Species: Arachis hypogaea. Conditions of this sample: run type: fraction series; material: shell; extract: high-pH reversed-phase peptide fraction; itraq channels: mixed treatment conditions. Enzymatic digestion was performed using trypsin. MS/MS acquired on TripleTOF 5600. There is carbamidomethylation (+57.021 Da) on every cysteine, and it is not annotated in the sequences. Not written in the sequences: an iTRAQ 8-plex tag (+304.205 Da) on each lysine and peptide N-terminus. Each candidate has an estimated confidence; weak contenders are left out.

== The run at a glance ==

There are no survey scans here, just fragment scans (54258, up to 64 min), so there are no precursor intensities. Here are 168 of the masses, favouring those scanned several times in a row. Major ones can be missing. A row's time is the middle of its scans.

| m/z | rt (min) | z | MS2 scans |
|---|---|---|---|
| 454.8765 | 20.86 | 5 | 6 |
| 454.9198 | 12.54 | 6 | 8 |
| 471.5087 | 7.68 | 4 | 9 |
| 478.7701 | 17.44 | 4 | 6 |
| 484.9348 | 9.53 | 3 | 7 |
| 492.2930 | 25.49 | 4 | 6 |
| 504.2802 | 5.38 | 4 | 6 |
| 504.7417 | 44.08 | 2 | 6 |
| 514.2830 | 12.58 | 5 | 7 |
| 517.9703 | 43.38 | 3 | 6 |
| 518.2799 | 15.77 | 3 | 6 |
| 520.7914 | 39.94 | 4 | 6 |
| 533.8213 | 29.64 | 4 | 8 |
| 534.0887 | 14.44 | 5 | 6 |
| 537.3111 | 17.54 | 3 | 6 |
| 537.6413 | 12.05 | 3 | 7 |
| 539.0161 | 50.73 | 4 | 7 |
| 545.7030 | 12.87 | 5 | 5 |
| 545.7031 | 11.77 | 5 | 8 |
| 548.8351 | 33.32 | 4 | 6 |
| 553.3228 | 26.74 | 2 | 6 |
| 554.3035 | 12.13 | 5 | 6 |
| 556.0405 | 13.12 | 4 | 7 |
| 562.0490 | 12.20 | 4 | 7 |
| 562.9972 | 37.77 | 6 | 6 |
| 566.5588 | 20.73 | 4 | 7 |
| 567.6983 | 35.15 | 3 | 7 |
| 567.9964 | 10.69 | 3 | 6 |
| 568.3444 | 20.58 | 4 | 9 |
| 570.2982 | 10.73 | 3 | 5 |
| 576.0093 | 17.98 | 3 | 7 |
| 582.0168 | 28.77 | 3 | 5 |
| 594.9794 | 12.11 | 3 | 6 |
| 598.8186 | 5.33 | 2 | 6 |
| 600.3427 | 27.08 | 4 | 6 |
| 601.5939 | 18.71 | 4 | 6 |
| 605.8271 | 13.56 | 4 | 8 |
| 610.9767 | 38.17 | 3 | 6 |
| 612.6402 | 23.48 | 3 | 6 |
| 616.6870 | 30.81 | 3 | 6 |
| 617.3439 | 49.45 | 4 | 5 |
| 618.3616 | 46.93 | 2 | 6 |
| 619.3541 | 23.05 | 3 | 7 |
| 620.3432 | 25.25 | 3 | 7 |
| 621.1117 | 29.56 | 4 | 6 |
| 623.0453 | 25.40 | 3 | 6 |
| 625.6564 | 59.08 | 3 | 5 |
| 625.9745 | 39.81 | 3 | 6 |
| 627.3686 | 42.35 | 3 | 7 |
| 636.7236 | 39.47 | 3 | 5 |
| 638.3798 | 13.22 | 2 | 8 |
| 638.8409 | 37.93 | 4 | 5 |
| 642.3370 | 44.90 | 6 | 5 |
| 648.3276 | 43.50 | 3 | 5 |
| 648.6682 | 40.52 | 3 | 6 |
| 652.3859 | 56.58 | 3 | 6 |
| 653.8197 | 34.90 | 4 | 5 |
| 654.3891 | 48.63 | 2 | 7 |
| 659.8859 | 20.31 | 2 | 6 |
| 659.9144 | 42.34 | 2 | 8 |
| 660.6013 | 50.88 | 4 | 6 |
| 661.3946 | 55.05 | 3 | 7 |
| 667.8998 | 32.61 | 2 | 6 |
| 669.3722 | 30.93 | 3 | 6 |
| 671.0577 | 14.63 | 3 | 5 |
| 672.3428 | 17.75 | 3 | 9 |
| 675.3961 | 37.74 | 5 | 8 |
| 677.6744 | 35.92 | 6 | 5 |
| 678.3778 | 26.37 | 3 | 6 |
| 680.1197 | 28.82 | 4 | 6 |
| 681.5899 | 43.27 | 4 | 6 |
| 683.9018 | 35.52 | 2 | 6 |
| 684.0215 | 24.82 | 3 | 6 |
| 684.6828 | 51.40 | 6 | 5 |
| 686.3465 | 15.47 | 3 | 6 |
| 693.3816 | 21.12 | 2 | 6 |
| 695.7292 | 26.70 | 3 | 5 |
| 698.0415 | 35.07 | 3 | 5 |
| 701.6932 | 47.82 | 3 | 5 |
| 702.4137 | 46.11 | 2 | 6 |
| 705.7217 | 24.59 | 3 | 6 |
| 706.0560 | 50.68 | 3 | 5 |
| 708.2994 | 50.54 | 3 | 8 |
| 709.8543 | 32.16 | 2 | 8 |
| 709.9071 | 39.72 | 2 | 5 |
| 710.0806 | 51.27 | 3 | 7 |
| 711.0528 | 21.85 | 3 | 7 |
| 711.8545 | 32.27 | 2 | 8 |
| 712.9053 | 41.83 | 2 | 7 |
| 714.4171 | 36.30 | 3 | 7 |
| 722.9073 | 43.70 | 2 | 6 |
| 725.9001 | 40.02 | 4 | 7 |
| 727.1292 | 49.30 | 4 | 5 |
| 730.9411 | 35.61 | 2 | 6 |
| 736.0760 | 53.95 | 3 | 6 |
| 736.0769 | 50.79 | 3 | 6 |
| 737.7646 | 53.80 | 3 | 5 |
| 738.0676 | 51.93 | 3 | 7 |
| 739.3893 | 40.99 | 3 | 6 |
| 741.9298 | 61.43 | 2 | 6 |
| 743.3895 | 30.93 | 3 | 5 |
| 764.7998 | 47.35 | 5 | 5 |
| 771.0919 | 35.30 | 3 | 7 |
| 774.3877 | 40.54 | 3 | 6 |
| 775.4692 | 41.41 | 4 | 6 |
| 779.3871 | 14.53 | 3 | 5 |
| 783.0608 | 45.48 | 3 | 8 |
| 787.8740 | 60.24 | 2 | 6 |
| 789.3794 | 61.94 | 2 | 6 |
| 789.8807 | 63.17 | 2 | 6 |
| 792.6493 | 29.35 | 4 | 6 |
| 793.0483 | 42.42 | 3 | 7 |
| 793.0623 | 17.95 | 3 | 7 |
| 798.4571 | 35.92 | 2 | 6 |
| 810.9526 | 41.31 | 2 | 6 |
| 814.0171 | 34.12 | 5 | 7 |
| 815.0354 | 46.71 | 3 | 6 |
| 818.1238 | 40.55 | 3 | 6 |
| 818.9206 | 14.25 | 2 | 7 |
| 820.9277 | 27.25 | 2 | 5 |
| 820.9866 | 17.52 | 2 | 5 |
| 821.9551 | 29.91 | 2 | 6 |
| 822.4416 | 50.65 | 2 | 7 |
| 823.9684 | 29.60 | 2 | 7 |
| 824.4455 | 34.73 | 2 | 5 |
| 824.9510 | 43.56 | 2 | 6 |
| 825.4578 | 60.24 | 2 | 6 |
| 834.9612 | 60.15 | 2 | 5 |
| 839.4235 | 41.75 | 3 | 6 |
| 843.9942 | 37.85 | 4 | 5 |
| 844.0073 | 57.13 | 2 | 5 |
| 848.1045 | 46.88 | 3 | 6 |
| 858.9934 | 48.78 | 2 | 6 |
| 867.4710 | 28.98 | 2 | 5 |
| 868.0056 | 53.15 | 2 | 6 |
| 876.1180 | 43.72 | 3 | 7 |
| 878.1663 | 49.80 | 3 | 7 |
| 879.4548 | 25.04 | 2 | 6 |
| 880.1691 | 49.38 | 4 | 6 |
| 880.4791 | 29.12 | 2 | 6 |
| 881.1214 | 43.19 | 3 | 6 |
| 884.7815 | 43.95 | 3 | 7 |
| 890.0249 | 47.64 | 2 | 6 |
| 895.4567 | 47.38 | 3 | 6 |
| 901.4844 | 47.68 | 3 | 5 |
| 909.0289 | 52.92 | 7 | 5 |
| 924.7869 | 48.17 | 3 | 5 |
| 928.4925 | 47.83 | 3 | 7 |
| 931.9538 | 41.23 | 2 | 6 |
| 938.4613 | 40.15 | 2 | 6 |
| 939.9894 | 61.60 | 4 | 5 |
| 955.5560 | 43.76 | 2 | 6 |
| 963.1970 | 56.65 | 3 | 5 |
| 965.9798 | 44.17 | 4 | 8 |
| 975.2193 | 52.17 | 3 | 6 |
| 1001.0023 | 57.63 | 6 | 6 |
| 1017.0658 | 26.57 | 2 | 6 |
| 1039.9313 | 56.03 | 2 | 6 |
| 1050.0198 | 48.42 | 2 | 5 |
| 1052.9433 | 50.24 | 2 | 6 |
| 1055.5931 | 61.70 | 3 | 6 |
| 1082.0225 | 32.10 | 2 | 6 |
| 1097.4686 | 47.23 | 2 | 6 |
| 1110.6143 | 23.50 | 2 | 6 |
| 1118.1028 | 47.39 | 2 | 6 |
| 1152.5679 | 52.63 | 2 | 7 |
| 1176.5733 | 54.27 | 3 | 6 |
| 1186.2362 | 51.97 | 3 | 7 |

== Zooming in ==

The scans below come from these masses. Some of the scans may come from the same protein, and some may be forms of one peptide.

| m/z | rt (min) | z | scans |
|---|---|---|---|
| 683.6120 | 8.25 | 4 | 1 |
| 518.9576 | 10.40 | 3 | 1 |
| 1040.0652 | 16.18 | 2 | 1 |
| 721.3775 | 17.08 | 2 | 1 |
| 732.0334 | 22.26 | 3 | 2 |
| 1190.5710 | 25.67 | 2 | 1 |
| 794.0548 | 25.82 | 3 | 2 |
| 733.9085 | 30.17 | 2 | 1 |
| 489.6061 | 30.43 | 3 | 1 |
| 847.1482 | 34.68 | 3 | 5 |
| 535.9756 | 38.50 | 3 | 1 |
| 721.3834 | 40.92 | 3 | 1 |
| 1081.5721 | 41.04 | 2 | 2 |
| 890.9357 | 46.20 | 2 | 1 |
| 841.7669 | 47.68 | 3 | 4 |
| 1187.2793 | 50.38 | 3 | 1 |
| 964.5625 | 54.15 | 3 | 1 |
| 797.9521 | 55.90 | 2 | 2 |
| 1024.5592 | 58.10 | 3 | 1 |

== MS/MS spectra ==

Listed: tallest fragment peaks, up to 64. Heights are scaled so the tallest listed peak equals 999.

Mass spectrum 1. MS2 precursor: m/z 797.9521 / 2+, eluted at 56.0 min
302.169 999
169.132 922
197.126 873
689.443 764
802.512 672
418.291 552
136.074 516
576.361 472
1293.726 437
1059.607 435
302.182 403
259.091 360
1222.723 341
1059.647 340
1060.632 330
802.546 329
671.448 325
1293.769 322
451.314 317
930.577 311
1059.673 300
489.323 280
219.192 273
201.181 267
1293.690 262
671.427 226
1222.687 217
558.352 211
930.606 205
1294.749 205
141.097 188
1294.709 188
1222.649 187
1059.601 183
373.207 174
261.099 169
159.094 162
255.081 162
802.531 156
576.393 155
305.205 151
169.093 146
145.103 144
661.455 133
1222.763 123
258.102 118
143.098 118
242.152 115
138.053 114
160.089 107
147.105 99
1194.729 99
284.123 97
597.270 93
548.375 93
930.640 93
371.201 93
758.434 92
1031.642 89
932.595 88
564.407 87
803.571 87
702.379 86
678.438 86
Likeliest peptide: LASIIQEYAPVS
Reliability: very strong, 99%
Labelled peaks:
136.074 immonium Y
302.169 y3
373.207 y4
418.291 b1
489.323 b2
548.375 a3
558.352 b3-H2O
576.361 b3
671.427 b4-H2O
689.443 b4
802.531 b5
930.577 b6
1059.647 b7
1222.687 b8
1293.726 b9

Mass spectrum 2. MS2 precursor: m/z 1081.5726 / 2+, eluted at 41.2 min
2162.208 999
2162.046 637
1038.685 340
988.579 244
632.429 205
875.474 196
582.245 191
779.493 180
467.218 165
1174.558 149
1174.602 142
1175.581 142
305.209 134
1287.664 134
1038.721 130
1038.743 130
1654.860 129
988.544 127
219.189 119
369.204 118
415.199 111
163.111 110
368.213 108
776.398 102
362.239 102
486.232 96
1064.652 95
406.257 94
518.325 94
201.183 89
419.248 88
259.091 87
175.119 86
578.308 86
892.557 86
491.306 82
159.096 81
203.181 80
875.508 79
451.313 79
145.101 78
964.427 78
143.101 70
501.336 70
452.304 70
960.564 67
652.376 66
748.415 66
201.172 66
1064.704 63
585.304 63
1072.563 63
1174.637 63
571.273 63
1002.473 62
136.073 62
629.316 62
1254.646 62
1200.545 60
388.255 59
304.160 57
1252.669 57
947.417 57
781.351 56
Likeliest peptide: GGVEEVLPLGPLN[Deamidated]DYER
Reliability: strong, 95%
Labelled peaks:
136.073 immonium Y
175.119 y1
304.160 y2
305.209 tag ion
362.239 b1
419.248 b2
467.218 y3
518.325 b3
582.245 y4
748.415 a5
776.398 b5
875.474 b6
947.417 y8-NH3
960.564 a7
964.427 y8
988.579 b7
1072.563 p-H2O++
1174.558 y10
1287.664 y11

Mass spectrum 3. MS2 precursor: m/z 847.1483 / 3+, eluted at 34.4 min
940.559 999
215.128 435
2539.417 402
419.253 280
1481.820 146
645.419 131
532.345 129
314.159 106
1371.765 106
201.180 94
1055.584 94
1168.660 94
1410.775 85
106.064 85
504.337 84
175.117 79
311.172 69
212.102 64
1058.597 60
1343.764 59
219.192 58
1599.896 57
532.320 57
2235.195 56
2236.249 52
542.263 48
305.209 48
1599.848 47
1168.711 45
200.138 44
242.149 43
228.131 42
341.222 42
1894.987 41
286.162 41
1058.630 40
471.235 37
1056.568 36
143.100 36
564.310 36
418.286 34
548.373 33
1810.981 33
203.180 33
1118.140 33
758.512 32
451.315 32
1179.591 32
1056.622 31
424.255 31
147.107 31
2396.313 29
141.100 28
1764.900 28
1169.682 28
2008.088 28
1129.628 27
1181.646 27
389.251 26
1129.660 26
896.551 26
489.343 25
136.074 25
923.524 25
Likeliest peptide: NHASLALWVGGNEQIPPK
Reliability: strong, 85%
Competing matches: NHASLLAWVGGNEQIPPK (very weak, 5%)
Labelled peaks, assuming the first:
305.209 tag ion
419.253 b1
451.315 y1
548.373 y2
645.419 y3
758.512 y4
1129.660 y7
1168.660 y8-H2O
1410.775 b11
1764.900 b14-NH3
1894.987 b15
2539.417 p

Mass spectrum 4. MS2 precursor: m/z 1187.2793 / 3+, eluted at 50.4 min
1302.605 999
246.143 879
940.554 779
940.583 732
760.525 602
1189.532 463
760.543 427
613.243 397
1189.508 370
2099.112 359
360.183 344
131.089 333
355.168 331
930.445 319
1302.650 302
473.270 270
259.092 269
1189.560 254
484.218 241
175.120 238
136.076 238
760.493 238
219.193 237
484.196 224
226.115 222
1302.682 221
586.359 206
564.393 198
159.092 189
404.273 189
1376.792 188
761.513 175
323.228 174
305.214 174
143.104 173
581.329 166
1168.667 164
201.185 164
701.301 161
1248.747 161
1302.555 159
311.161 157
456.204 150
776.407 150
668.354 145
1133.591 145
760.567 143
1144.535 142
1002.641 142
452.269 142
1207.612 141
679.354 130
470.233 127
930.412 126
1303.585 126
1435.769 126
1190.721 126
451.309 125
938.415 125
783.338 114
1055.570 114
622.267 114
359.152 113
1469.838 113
Likeliest peptide: FESFDSGDLPQEEEVAEVGTSEIPVLK
Reliability: strong, 90%
Labelled peaks:
451.309 y1
452.269 b1
564.393 y2
581.329 b2
668.354 b3
760.525 y4
930.445 b5
1002.641 y6
1189.532 b8
1190.721 y8
1302.605 b9

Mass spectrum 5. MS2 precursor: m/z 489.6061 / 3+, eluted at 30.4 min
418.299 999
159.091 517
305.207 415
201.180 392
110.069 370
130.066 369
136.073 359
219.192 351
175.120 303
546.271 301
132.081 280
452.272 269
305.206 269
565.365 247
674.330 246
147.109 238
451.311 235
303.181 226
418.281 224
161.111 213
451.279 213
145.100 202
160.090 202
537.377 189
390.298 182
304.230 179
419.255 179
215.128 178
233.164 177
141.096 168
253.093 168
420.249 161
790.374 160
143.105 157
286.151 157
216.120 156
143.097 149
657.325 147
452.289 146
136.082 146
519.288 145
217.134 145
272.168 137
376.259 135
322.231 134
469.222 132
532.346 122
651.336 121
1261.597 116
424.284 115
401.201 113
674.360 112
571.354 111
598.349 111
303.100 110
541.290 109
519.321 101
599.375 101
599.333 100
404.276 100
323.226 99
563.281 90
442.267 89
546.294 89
Likeliest peptide: LFLDQGWQR
Reliability: very strong, 99%
Labelled peaks:
159.091 immonium W
175.120 y1
286.151 y2-NH3
303.181 y2
390.298 a1
418.299 b1
537.377 a2
546.271 y4
565.365 b2
674.330 y5

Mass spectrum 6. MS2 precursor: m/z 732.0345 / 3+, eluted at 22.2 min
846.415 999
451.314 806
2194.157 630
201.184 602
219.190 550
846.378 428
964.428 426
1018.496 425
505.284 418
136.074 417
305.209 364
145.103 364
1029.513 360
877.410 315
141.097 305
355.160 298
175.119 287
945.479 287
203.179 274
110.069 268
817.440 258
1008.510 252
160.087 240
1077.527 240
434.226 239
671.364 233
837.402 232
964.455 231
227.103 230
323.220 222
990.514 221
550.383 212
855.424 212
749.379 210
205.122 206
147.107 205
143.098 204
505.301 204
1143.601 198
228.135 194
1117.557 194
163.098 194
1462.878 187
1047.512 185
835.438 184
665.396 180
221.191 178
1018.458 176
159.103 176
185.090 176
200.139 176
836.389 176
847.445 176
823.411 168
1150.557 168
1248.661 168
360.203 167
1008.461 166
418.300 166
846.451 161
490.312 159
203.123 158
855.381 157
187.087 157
Likeliest peptide: AEPSQETMAVPSLDMQR
Reliability: strong, 90%
Labelled peaks:
175.119 y1
434.226 y3
505.284 b2
671.364 b4-H2O
817.440 b5
836.389 y15-H2O++
846.415 y7
945.479 y8
1029.513 b7-H2O
1047.512 b7

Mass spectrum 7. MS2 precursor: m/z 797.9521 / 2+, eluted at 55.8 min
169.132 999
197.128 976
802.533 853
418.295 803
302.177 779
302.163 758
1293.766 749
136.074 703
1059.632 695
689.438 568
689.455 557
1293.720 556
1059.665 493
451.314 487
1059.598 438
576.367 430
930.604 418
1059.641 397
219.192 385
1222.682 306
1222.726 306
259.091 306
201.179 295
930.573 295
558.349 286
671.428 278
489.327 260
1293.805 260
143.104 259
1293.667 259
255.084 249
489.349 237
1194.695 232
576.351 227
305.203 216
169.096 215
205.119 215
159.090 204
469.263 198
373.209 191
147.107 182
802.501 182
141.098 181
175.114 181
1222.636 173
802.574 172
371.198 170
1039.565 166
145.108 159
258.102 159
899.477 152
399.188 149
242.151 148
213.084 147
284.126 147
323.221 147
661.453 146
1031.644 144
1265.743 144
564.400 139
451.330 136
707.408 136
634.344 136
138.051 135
Same precursor as scan 1 and at about the same time. The peaks in common include scan 1's b3, b4, b5, b7, b8, b9, y3 and y4.
Likeliest peptide: LASIIQEYAPVS
Reliability: very strong, 99%
Labelled peaks:
136.074 immonium Y
205.119 y2
302.177 y3
373.209 y4
418.295 b1
489.327 b2
558.349 b3-H2O
576.367 b3
661.453 a4
671.428 b4-H2O
689.455 b4
802.533 b5
930.604 b6
1031.644 a7
1059.632 b7
1222.682 b8
1265.743 a9
1293.720 b9

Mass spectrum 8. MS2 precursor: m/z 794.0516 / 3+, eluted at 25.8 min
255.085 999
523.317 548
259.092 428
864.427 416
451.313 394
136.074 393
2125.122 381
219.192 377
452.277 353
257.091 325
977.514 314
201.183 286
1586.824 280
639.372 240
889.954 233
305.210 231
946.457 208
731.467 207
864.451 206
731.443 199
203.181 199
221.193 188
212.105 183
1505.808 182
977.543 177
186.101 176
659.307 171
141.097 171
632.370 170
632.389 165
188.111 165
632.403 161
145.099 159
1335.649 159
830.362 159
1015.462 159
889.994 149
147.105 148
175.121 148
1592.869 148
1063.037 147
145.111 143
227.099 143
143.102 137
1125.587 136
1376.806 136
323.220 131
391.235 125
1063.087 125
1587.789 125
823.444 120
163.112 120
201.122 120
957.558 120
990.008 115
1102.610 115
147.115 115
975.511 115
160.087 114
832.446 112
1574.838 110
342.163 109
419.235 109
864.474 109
Likeliest peptide: LVDVPEMNYSSDDQPNPR
Reliability: strong, 90%
Labelled peaks:
136.074 immonium Y
175.121 y1
632.389 b3
731.467 b4
957.558 b6
1015.462 y9

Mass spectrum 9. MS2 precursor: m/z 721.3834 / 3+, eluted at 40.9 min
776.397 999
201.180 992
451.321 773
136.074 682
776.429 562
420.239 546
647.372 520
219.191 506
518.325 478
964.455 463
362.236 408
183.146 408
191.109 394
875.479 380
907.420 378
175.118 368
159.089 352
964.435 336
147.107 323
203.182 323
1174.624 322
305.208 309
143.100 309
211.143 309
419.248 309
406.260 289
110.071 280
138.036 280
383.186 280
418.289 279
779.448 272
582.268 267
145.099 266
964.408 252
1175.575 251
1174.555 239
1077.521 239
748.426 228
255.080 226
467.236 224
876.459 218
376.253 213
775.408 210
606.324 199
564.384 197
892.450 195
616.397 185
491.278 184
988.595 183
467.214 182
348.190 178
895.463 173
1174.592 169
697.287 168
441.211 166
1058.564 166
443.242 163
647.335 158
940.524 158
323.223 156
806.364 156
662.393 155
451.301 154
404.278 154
Same neutral mass as scan 2, in a different charge state and at about the same time. The peaks in common include scan 2's b1, b2, b3, b5, b6, y1 and y8.
Likeliest peptide: GGVEEVLPLGPLN[Deamidated]DYER
Reliability: strong, 85%
Labelled peaks:
136.074 immonium Y
175.118 y1
362.236 b1
419.248 b2
518.325 b3
647.372 b4
697.287 y5
776.397 b5
875.479 b6
892.450 y16-NH3++
907.420 y7
964.435 y8
1077.521 y9
1174.592 y10

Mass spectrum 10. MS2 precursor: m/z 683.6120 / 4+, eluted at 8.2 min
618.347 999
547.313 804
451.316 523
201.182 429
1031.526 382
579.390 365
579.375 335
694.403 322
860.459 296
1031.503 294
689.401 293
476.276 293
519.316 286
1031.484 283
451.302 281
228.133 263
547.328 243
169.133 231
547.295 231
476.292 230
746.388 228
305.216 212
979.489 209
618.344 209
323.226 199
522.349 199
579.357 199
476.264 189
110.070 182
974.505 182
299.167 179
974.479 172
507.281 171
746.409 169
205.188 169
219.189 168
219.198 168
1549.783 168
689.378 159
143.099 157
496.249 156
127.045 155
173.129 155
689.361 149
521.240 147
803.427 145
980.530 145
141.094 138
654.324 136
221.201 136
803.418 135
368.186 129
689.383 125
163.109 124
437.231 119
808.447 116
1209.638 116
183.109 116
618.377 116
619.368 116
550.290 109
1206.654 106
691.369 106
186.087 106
Likeliest peptide: GGGAAAGGGGGGPVAVQVQGNNN[Deamidated]GAK
Reliability: very strong, 98%
Labelled peaks:
186.087 int GGA
451.316 y1
476.276 b3
519.316 a4
522.349 y2
547.313 b4
579.375 y3
618.347 b5
689.383 b6
694.403 y4
746.409 b7
803.427 b8
808.447 y5
860.459 b9
974.505 b11
1031.526 b12
1206.654 y9
1209.638 b14-H2O

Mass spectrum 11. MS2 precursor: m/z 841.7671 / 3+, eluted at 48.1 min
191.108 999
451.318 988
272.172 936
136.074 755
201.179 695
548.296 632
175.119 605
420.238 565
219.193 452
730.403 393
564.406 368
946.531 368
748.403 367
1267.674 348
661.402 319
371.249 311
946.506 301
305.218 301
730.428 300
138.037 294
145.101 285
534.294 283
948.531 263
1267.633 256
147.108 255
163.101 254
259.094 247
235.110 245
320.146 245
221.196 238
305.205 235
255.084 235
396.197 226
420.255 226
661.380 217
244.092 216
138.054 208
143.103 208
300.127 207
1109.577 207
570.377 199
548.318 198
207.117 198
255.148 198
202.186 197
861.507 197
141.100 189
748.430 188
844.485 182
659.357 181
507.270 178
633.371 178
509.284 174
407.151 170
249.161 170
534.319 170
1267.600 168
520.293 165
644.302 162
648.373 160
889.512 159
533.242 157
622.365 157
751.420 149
Likeliest peptide: DQISISFGDFYGNQIYVPR
Reliability: very strong, 99%
Labelled peaks:
136.074 immonium Y
175.119 y1
255.148 y2-NH3
272.172 y2
300.127 int GNQ
420.238 b1
520.293 a2
534.294 y4
548.296 b2
661.380 b3
730.403 b4-H2O
748.403 b4
844.485 b5-NH3
861.507 b5
946.506 y8
948.531 b6
1109.577 y9
1267.633 b9

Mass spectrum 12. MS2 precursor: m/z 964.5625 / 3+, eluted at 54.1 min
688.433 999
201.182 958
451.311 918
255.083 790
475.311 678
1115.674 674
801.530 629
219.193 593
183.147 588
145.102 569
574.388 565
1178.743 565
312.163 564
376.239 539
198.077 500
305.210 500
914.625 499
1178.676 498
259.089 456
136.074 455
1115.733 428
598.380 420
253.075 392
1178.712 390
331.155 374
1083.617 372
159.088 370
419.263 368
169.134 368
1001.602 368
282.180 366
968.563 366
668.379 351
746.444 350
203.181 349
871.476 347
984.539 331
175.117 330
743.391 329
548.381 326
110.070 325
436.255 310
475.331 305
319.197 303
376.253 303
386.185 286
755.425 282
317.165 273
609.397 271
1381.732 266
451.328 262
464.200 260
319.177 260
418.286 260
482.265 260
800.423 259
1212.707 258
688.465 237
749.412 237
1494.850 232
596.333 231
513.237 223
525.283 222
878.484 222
Likeliest peptide: AVVNIISNPVNSTVPIAAEVFK at M+1
Reliability: moderate, 65%
Competing matches: AVVNIISNPVN[Deamidated]STVPIAAEVFK (very weak, 25%)
Labelled peaks, assuming the first:
282.180 int PIA
305.210 tag ion
376.253 b1
451.311 y1
475.311 b2
574.388 b3
598.380 y2
688.433 b4
968.563 y6
1115.674 b8
1178.712 y8
1212.707 b9
1494.850 b12-H2O

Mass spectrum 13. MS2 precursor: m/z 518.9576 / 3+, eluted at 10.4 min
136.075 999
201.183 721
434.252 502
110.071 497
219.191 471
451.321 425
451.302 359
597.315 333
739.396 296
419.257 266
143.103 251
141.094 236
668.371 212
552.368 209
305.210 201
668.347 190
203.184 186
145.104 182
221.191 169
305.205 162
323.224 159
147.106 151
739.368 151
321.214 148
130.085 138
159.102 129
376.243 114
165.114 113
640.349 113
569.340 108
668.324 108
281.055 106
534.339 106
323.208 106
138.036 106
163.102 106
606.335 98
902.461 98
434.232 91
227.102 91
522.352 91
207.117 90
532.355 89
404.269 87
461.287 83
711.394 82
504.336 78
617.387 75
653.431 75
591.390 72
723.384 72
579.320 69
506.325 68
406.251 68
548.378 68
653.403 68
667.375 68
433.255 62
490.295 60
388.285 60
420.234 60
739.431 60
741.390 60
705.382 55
Likeliest peptide: EYAAYTTK
Reliability: strong, 90%
Labelled peaks:
136.075 immonium Y
305.210 tag ion
434.252 b1
451.321 y1
552.368 y2
597.315 b2
640.349 a3
653.403 y3
668.347 b3
711.394 a4
739.396 b4
902.461 b5

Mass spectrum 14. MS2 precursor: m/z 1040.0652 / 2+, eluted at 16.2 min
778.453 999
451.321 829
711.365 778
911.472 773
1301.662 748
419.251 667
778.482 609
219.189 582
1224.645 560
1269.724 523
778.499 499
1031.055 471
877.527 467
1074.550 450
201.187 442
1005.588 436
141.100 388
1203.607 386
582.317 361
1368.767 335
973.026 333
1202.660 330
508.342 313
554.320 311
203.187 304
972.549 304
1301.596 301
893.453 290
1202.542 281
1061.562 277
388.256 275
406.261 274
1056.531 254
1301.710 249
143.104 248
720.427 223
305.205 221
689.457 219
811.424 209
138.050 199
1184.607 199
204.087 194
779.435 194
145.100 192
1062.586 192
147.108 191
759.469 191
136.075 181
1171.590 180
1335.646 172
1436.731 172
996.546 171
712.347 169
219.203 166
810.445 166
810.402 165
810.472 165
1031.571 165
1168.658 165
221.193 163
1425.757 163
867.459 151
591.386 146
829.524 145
Likeliest peptide: NYEVTYQVPTEK
Reliability: very strong, 99%
Labelled peaks:
136.075 immonium Y
419.251 b1
451.321 y1
554.320 a2
582.317 b2
711.365 b3
778.453 y4
810.445 b4
877.527 y5
893.453 b5-H2O
911.472 b5
1005.588 y6
1031.055 p-H2O++
1031.571 p-NH3++
1056.531 b6-H2O
1074.550 b6
1168.658 y7
1184.607 b7-H2O
1269.724 y8
1301.662 b8
1368.767 y9

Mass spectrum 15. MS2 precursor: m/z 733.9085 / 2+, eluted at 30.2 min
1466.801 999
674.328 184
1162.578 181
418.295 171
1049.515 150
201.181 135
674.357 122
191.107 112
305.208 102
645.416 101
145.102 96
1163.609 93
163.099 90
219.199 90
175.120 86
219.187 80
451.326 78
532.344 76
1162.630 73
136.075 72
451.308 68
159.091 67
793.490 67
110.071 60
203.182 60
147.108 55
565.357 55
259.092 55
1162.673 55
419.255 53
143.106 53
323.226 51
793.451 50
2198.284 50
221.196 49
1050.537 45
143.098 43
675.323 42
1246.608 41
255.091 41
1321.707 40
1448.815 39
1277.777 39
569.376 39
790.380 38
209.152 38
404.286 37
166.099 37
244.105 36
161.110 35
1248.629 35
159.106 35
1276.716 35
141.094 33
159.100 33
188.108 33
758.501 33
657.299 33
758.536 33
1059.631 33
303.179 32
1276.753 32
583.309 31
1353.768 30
The same neutral mass as scan 5, at another charge and at about the same time. The peaks in common include scan 5's b1, b2, y1, y2 and y5.
Likeliest peptide: LFLDQGWQR
Reliability: very strong, 98%
Labelled peaks:
159.091 immonium W
175.120 y1
303.179 y2
418.295 b1
565.357 b2
657.299 y5-NH3
674.328 y5
793.490 b4
1049.515 y8
1466.801 p

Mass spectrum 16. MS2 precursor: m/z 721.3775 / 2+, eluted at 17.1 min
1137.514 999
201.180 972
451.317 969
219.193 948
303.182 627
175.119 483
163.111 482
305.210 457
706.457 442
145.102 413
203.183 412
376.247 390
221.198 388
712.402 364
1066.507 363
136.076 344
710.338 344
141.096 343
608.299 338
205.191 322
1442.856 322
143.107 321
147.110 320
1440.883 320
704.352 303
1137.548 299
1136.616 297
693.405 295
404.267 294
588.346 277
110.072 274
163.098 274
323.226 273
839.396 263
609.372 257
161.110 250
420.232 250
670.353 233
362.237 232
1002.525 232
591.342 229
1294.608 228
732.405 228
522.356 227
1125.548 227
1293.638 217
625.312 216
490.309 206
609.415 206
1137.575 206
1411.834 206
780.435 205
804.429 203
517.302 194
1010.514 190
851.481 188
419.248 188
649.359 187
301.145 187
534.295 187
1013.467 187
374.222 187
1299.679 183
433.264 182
Likeliest peptide: ANIEFMEQR
Reliability: weak, 50%
Labelled peaks:
175.119 y1
303.182 y2
376.247 b1
710.338 y5
732.405 b4
1010.514 b6
1066.507 y8

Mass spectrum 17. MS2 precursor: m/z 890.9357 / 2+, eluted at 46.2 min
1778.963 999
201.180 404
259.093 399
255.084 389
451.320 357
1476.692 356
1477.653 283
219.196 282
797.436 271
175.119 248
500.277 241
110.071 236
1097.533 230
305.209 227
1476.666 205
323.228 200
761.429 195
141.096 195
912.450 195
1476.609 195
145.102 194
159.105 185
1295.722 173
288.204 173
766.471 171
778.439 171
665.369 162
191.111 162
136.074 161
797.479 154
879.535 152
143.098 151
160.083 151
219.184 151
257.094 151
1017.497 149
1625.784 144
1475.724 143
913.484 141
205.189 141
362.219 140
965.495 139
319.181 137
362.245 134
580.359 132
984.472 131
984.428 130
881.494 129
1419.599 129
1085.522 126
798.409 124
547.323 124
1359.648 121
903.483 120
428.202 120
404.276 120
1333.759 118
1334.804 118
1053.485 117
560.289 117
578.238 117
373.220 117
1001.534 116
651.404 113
Likeliest peptide: GGMFGDDIFSQFR
Reliability: strong, 90%
Labelled peaks:
175.119 y1
797.436 y6
912.450 y7
984.428 b7
1097.533 b8

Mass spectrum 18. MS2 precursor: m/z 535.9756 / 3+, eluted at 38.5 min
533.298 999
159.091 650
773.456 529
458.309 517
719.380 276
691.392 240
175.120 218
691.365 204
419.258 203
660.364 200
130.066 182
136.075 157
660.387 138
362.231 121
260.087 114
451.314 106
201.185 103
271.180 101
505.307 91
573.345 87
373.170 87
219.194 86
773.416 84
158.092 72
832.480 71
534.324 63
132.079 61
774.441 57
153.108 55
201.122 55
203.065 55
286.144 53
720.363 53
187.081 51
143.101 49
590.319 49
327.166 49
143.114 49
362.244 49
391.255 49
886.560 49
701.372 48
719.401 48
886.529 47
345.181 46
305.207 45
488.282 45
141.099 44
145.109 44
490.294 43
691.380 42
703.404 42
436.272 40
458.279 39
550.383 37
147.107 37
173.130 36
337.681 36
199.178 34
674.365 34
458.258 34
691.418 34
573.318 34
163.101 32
Likeliest peptide: GGNWILSDGLLR at M+1
Reliability: very strong, 99%
Labelled peaks:
158.092 y1-NH3
159.091 immonium W
173.130 int LS-CO
175.120 y1
201.122 int LS
203.065 int SD
260.087 int SDG
271.180 y2-NH3
362.231 b1
373.170 int LSDG
391.255 a2
419.258 b2
458.309 y4
505.307 a3
533.298 b3
573.345 y5
660.364 y6
691.380 a4
701.372 b4-H2O
719.380 b4
773.456 y7
886.529 y8

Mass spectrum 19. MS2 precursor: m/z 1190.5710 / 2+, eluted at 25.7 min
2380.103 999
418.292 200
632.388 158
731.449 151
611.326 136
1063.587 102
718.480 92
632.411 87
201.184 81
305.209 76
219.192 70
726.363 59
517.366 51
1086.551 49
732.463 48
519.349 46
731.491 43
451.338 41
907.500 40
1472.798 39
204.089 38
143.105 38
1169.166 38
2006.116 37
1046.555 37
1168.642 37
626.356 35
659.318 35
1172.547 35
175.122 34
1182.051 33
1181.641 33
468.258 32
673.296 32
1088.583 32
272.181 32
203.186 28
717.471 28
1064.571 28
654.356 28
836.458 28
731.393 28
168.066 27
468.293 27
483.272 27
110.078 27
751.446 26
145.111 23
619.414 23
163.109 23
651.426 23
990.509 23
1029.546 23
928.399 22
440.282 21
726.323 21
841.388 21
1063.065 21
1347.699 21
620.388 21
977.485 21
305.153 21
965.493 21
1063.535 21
Likeliest peptide: LVDVPEMNYSSDDQPNPR
Reliability: very strong, 99%
Labelled peaks:
175.122 y1
418.292 b1
483.272 y4
517.366 b2
611.326 y5
632.388 b3
726.363 y6
731.449 b4
841.388 y7
928.399 y8
1088.583 b7
1182.051 p-NH3++
1347.699 b9-H2O

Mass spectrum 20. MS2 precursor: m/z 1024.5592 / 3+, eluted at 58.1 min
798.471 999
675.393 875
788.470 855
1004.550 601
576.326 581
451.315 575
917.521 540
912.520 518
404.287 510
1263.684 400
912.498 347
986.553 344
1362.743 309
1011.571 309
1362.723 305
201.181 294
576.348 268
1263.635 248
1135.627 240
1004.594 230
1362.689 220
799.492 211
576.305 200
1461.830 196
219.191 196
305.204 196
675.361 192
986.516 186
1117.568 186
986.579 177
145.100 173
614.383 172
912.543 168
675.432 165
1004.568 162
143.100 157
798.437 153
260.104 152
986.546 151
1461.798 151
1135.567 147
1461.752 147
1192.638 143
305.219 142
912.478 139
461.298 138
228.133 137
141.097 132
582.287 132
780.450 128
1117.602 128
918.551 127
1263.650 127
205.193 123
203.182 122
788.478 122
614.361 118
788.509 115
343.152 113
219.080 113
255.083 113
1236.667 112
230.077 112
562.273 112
Likeliest peptide: VGDVIESMQVVSGLDNLVNPSYK
Reliability: very strong, 99%
Labelled peaks:
219.080 int SM
228.133 int QV
230.077 int DN
260.104 int MQ
451.315 y1
461.298 b2
576.326 b3
614.383 y2
675.393 b4
780.450 y4-H2O
788.478 b5
798.471 y4
917.521 b6
986.546 b7-H2O
1004.550 b7
1011.571 y6
1263.650 b9
1362.723 b10
1461.798 b11

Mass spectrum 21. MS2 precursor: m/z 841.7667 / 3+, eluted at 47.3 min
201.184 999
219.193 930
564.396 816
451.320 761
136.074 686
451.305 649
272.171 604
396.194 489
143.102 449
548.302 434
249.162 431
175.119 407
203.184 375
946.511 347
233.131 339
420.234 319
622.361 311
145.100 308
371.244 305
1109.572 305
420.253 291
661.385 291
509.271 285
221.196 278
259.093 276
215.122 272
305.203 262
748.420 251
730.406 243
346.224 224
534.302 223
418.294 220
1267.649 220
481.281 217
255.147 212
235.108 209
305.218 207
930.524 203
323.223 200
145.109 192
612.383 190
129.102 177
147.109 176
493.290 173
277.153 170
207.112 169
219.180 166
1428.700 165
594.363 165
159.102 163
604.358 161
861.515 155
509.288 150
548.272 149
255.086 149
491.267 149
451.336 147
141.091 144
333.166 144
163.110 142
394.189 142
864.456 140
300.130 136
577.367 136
The same precursor as scan 11. Shared peaks include scan 11's b4, b5, b9, y1, y2, y4, y8 and y9.
Likeliest peptide: DQISISFGDFYGNQIYVPR
Reliability: very strong, 99%
Labelled peaks:
136.074 immonium Y
175.119 y1
255.147 y2-NH3
272.171 y2
300.130 int GNQ
371.244 y3
420.234 b1
534.302 y4
548.302 b2
661.385 b3
730.406 b4-H2O
748.420 b4
861.515 b5
930.524 b6-H2O
946.511 y8
1109.572 y9
1267.649 b9
1428.700 y12

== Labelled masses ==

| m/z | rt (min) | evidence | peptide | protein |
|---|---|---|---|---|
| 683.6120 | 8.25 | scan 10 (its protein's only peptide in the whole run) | GGGAAAGGGGGGPVAVQVQGNNN[Deamidated]GAK | HMA domain-containing protein (A0A445ELA8) (rests on one peptide) |
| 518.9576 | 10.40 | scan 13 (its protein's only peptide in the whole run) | EYAAYTTK | Uncharacterized protein (A0A444YHD0) (rests on one peptide) |
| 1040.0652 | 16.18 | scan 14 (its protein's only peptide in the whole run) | NYEVTYQVPTEK | PWWP domain-containing protein (A0A444XR19) (rests on one peptide) |
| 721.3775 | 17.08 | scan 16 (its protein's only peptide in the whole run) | ANIEFMEQR (only a guess) | Protein FLX-like (A0A445BV53), if the peptide is right (rests on one peptide) |
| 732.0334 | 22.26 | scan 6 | AEPSQETMAVPSLDMQR | RanBD1 domain-containing protein (A0A444WQY3) |
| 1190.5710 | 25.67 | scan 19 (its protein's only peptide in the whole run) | LVDVPEMNYSSDDQPNPR | Long-chain-fatty-acid--CoA ligase (A0A444XVV7) (rests on one peptide) |
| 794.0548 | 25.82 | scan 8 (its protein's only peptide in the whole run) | LVDVPEMNYSSDDQPNPR | Long-chain-fatty-acid--CoA ligase (A0A444XVV7) (rests on one peptide) |
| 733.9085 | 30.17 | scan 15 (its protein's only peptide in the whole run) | LFLDQGWQR | Leucine carboxyl methyltransferase 1 homolog (A0A445DC48) (rests on one peptide) |
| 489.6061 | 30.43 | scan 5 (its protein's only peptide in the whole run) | LFLDQGWQR | Leucine carboxyl methyltransferase 1 homolog (A0A445DC48) (rests on one peptide) |
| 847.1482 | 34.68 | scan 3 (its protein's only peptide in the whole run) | NHASLALWVGGNEQIPPK | Mannosylglycoprotein endo-beta-mannosidase (A0A445BKP9) (rests on one peptide) |
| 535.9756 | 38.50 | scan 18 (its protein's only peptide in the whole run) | GGNWILSDGLLR at M+1 | Mannosylglycoprotein endo-beta-mannosidase (A0A445BKP9) (rests on one peptide) |
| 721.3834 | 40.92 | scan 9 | GGVEEVLPLGPLN[Deamidated]DYER | Malate dehydrogenase (A0A444ZAV9) |
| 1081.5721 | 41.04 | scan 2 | GGVEEVLPLGPLN[Deamidated]DYER | Malate dehydrogenase (A0A444ZAV9) |
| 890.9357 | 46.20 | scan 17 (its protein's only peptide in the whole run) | GGMFGDDIFSQFR | J domain-containing protein (A0A445DFI2) (rests on one peptide) |
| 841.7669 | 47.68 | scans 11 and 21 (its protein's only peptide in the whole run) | DQISISFGDFYGNQIYVPR | Embryo-specific protein (A0A6B9VHD9) (rests on one peptide) |
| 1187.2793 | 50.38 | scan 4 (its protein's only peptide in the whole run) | FESFDSGDLPQEEEVAEVGTSEIPVLK | TATA element modulatory factor 1 TATA binding domain-containing protein (A0A444Y950) (rests on one peptide) |
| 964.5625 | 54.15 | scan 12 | AVVNIISNPVNSTVPIAAEVFK at M+1 (uncertain) | Malate dehydrogenase (A0A444ZAV9) |
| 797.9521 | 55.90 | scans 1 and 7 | LASIIQEYAPVS | RanBD1 domain-containing protein (A0A444WQY3) |
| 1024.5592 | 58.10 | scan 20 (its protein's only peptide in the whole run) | VGDVIESMQVVSGLDNLVNPSYK | peptidylprolyl isomerase (A0A444Z235) (rests on one peptide) |

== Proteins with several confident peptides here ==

- Scans 1, 6 and 7: 2 peptides of RanBD1 domain-containing protein (Ahy_Scaffold1g106630, A0A444WQY3). These scans cover residues 38-54 and 390-401 of its 401 residues.
- Scans 2, 9 and 12: 2 peptides of Malate dehydrogenase (Ahy_B05g079758, A0A444ZAV9). These scans cover residues 181-202 and 343-359 of its 382 residues.
- Scans 3 and 18: 2 peptides of Mannosylglycoprotein endo-beta-mannosidase (Ahy_A09g044638, A0A445BKP9). These scans cover residues 375-386 and 473-490 of its 977 residues.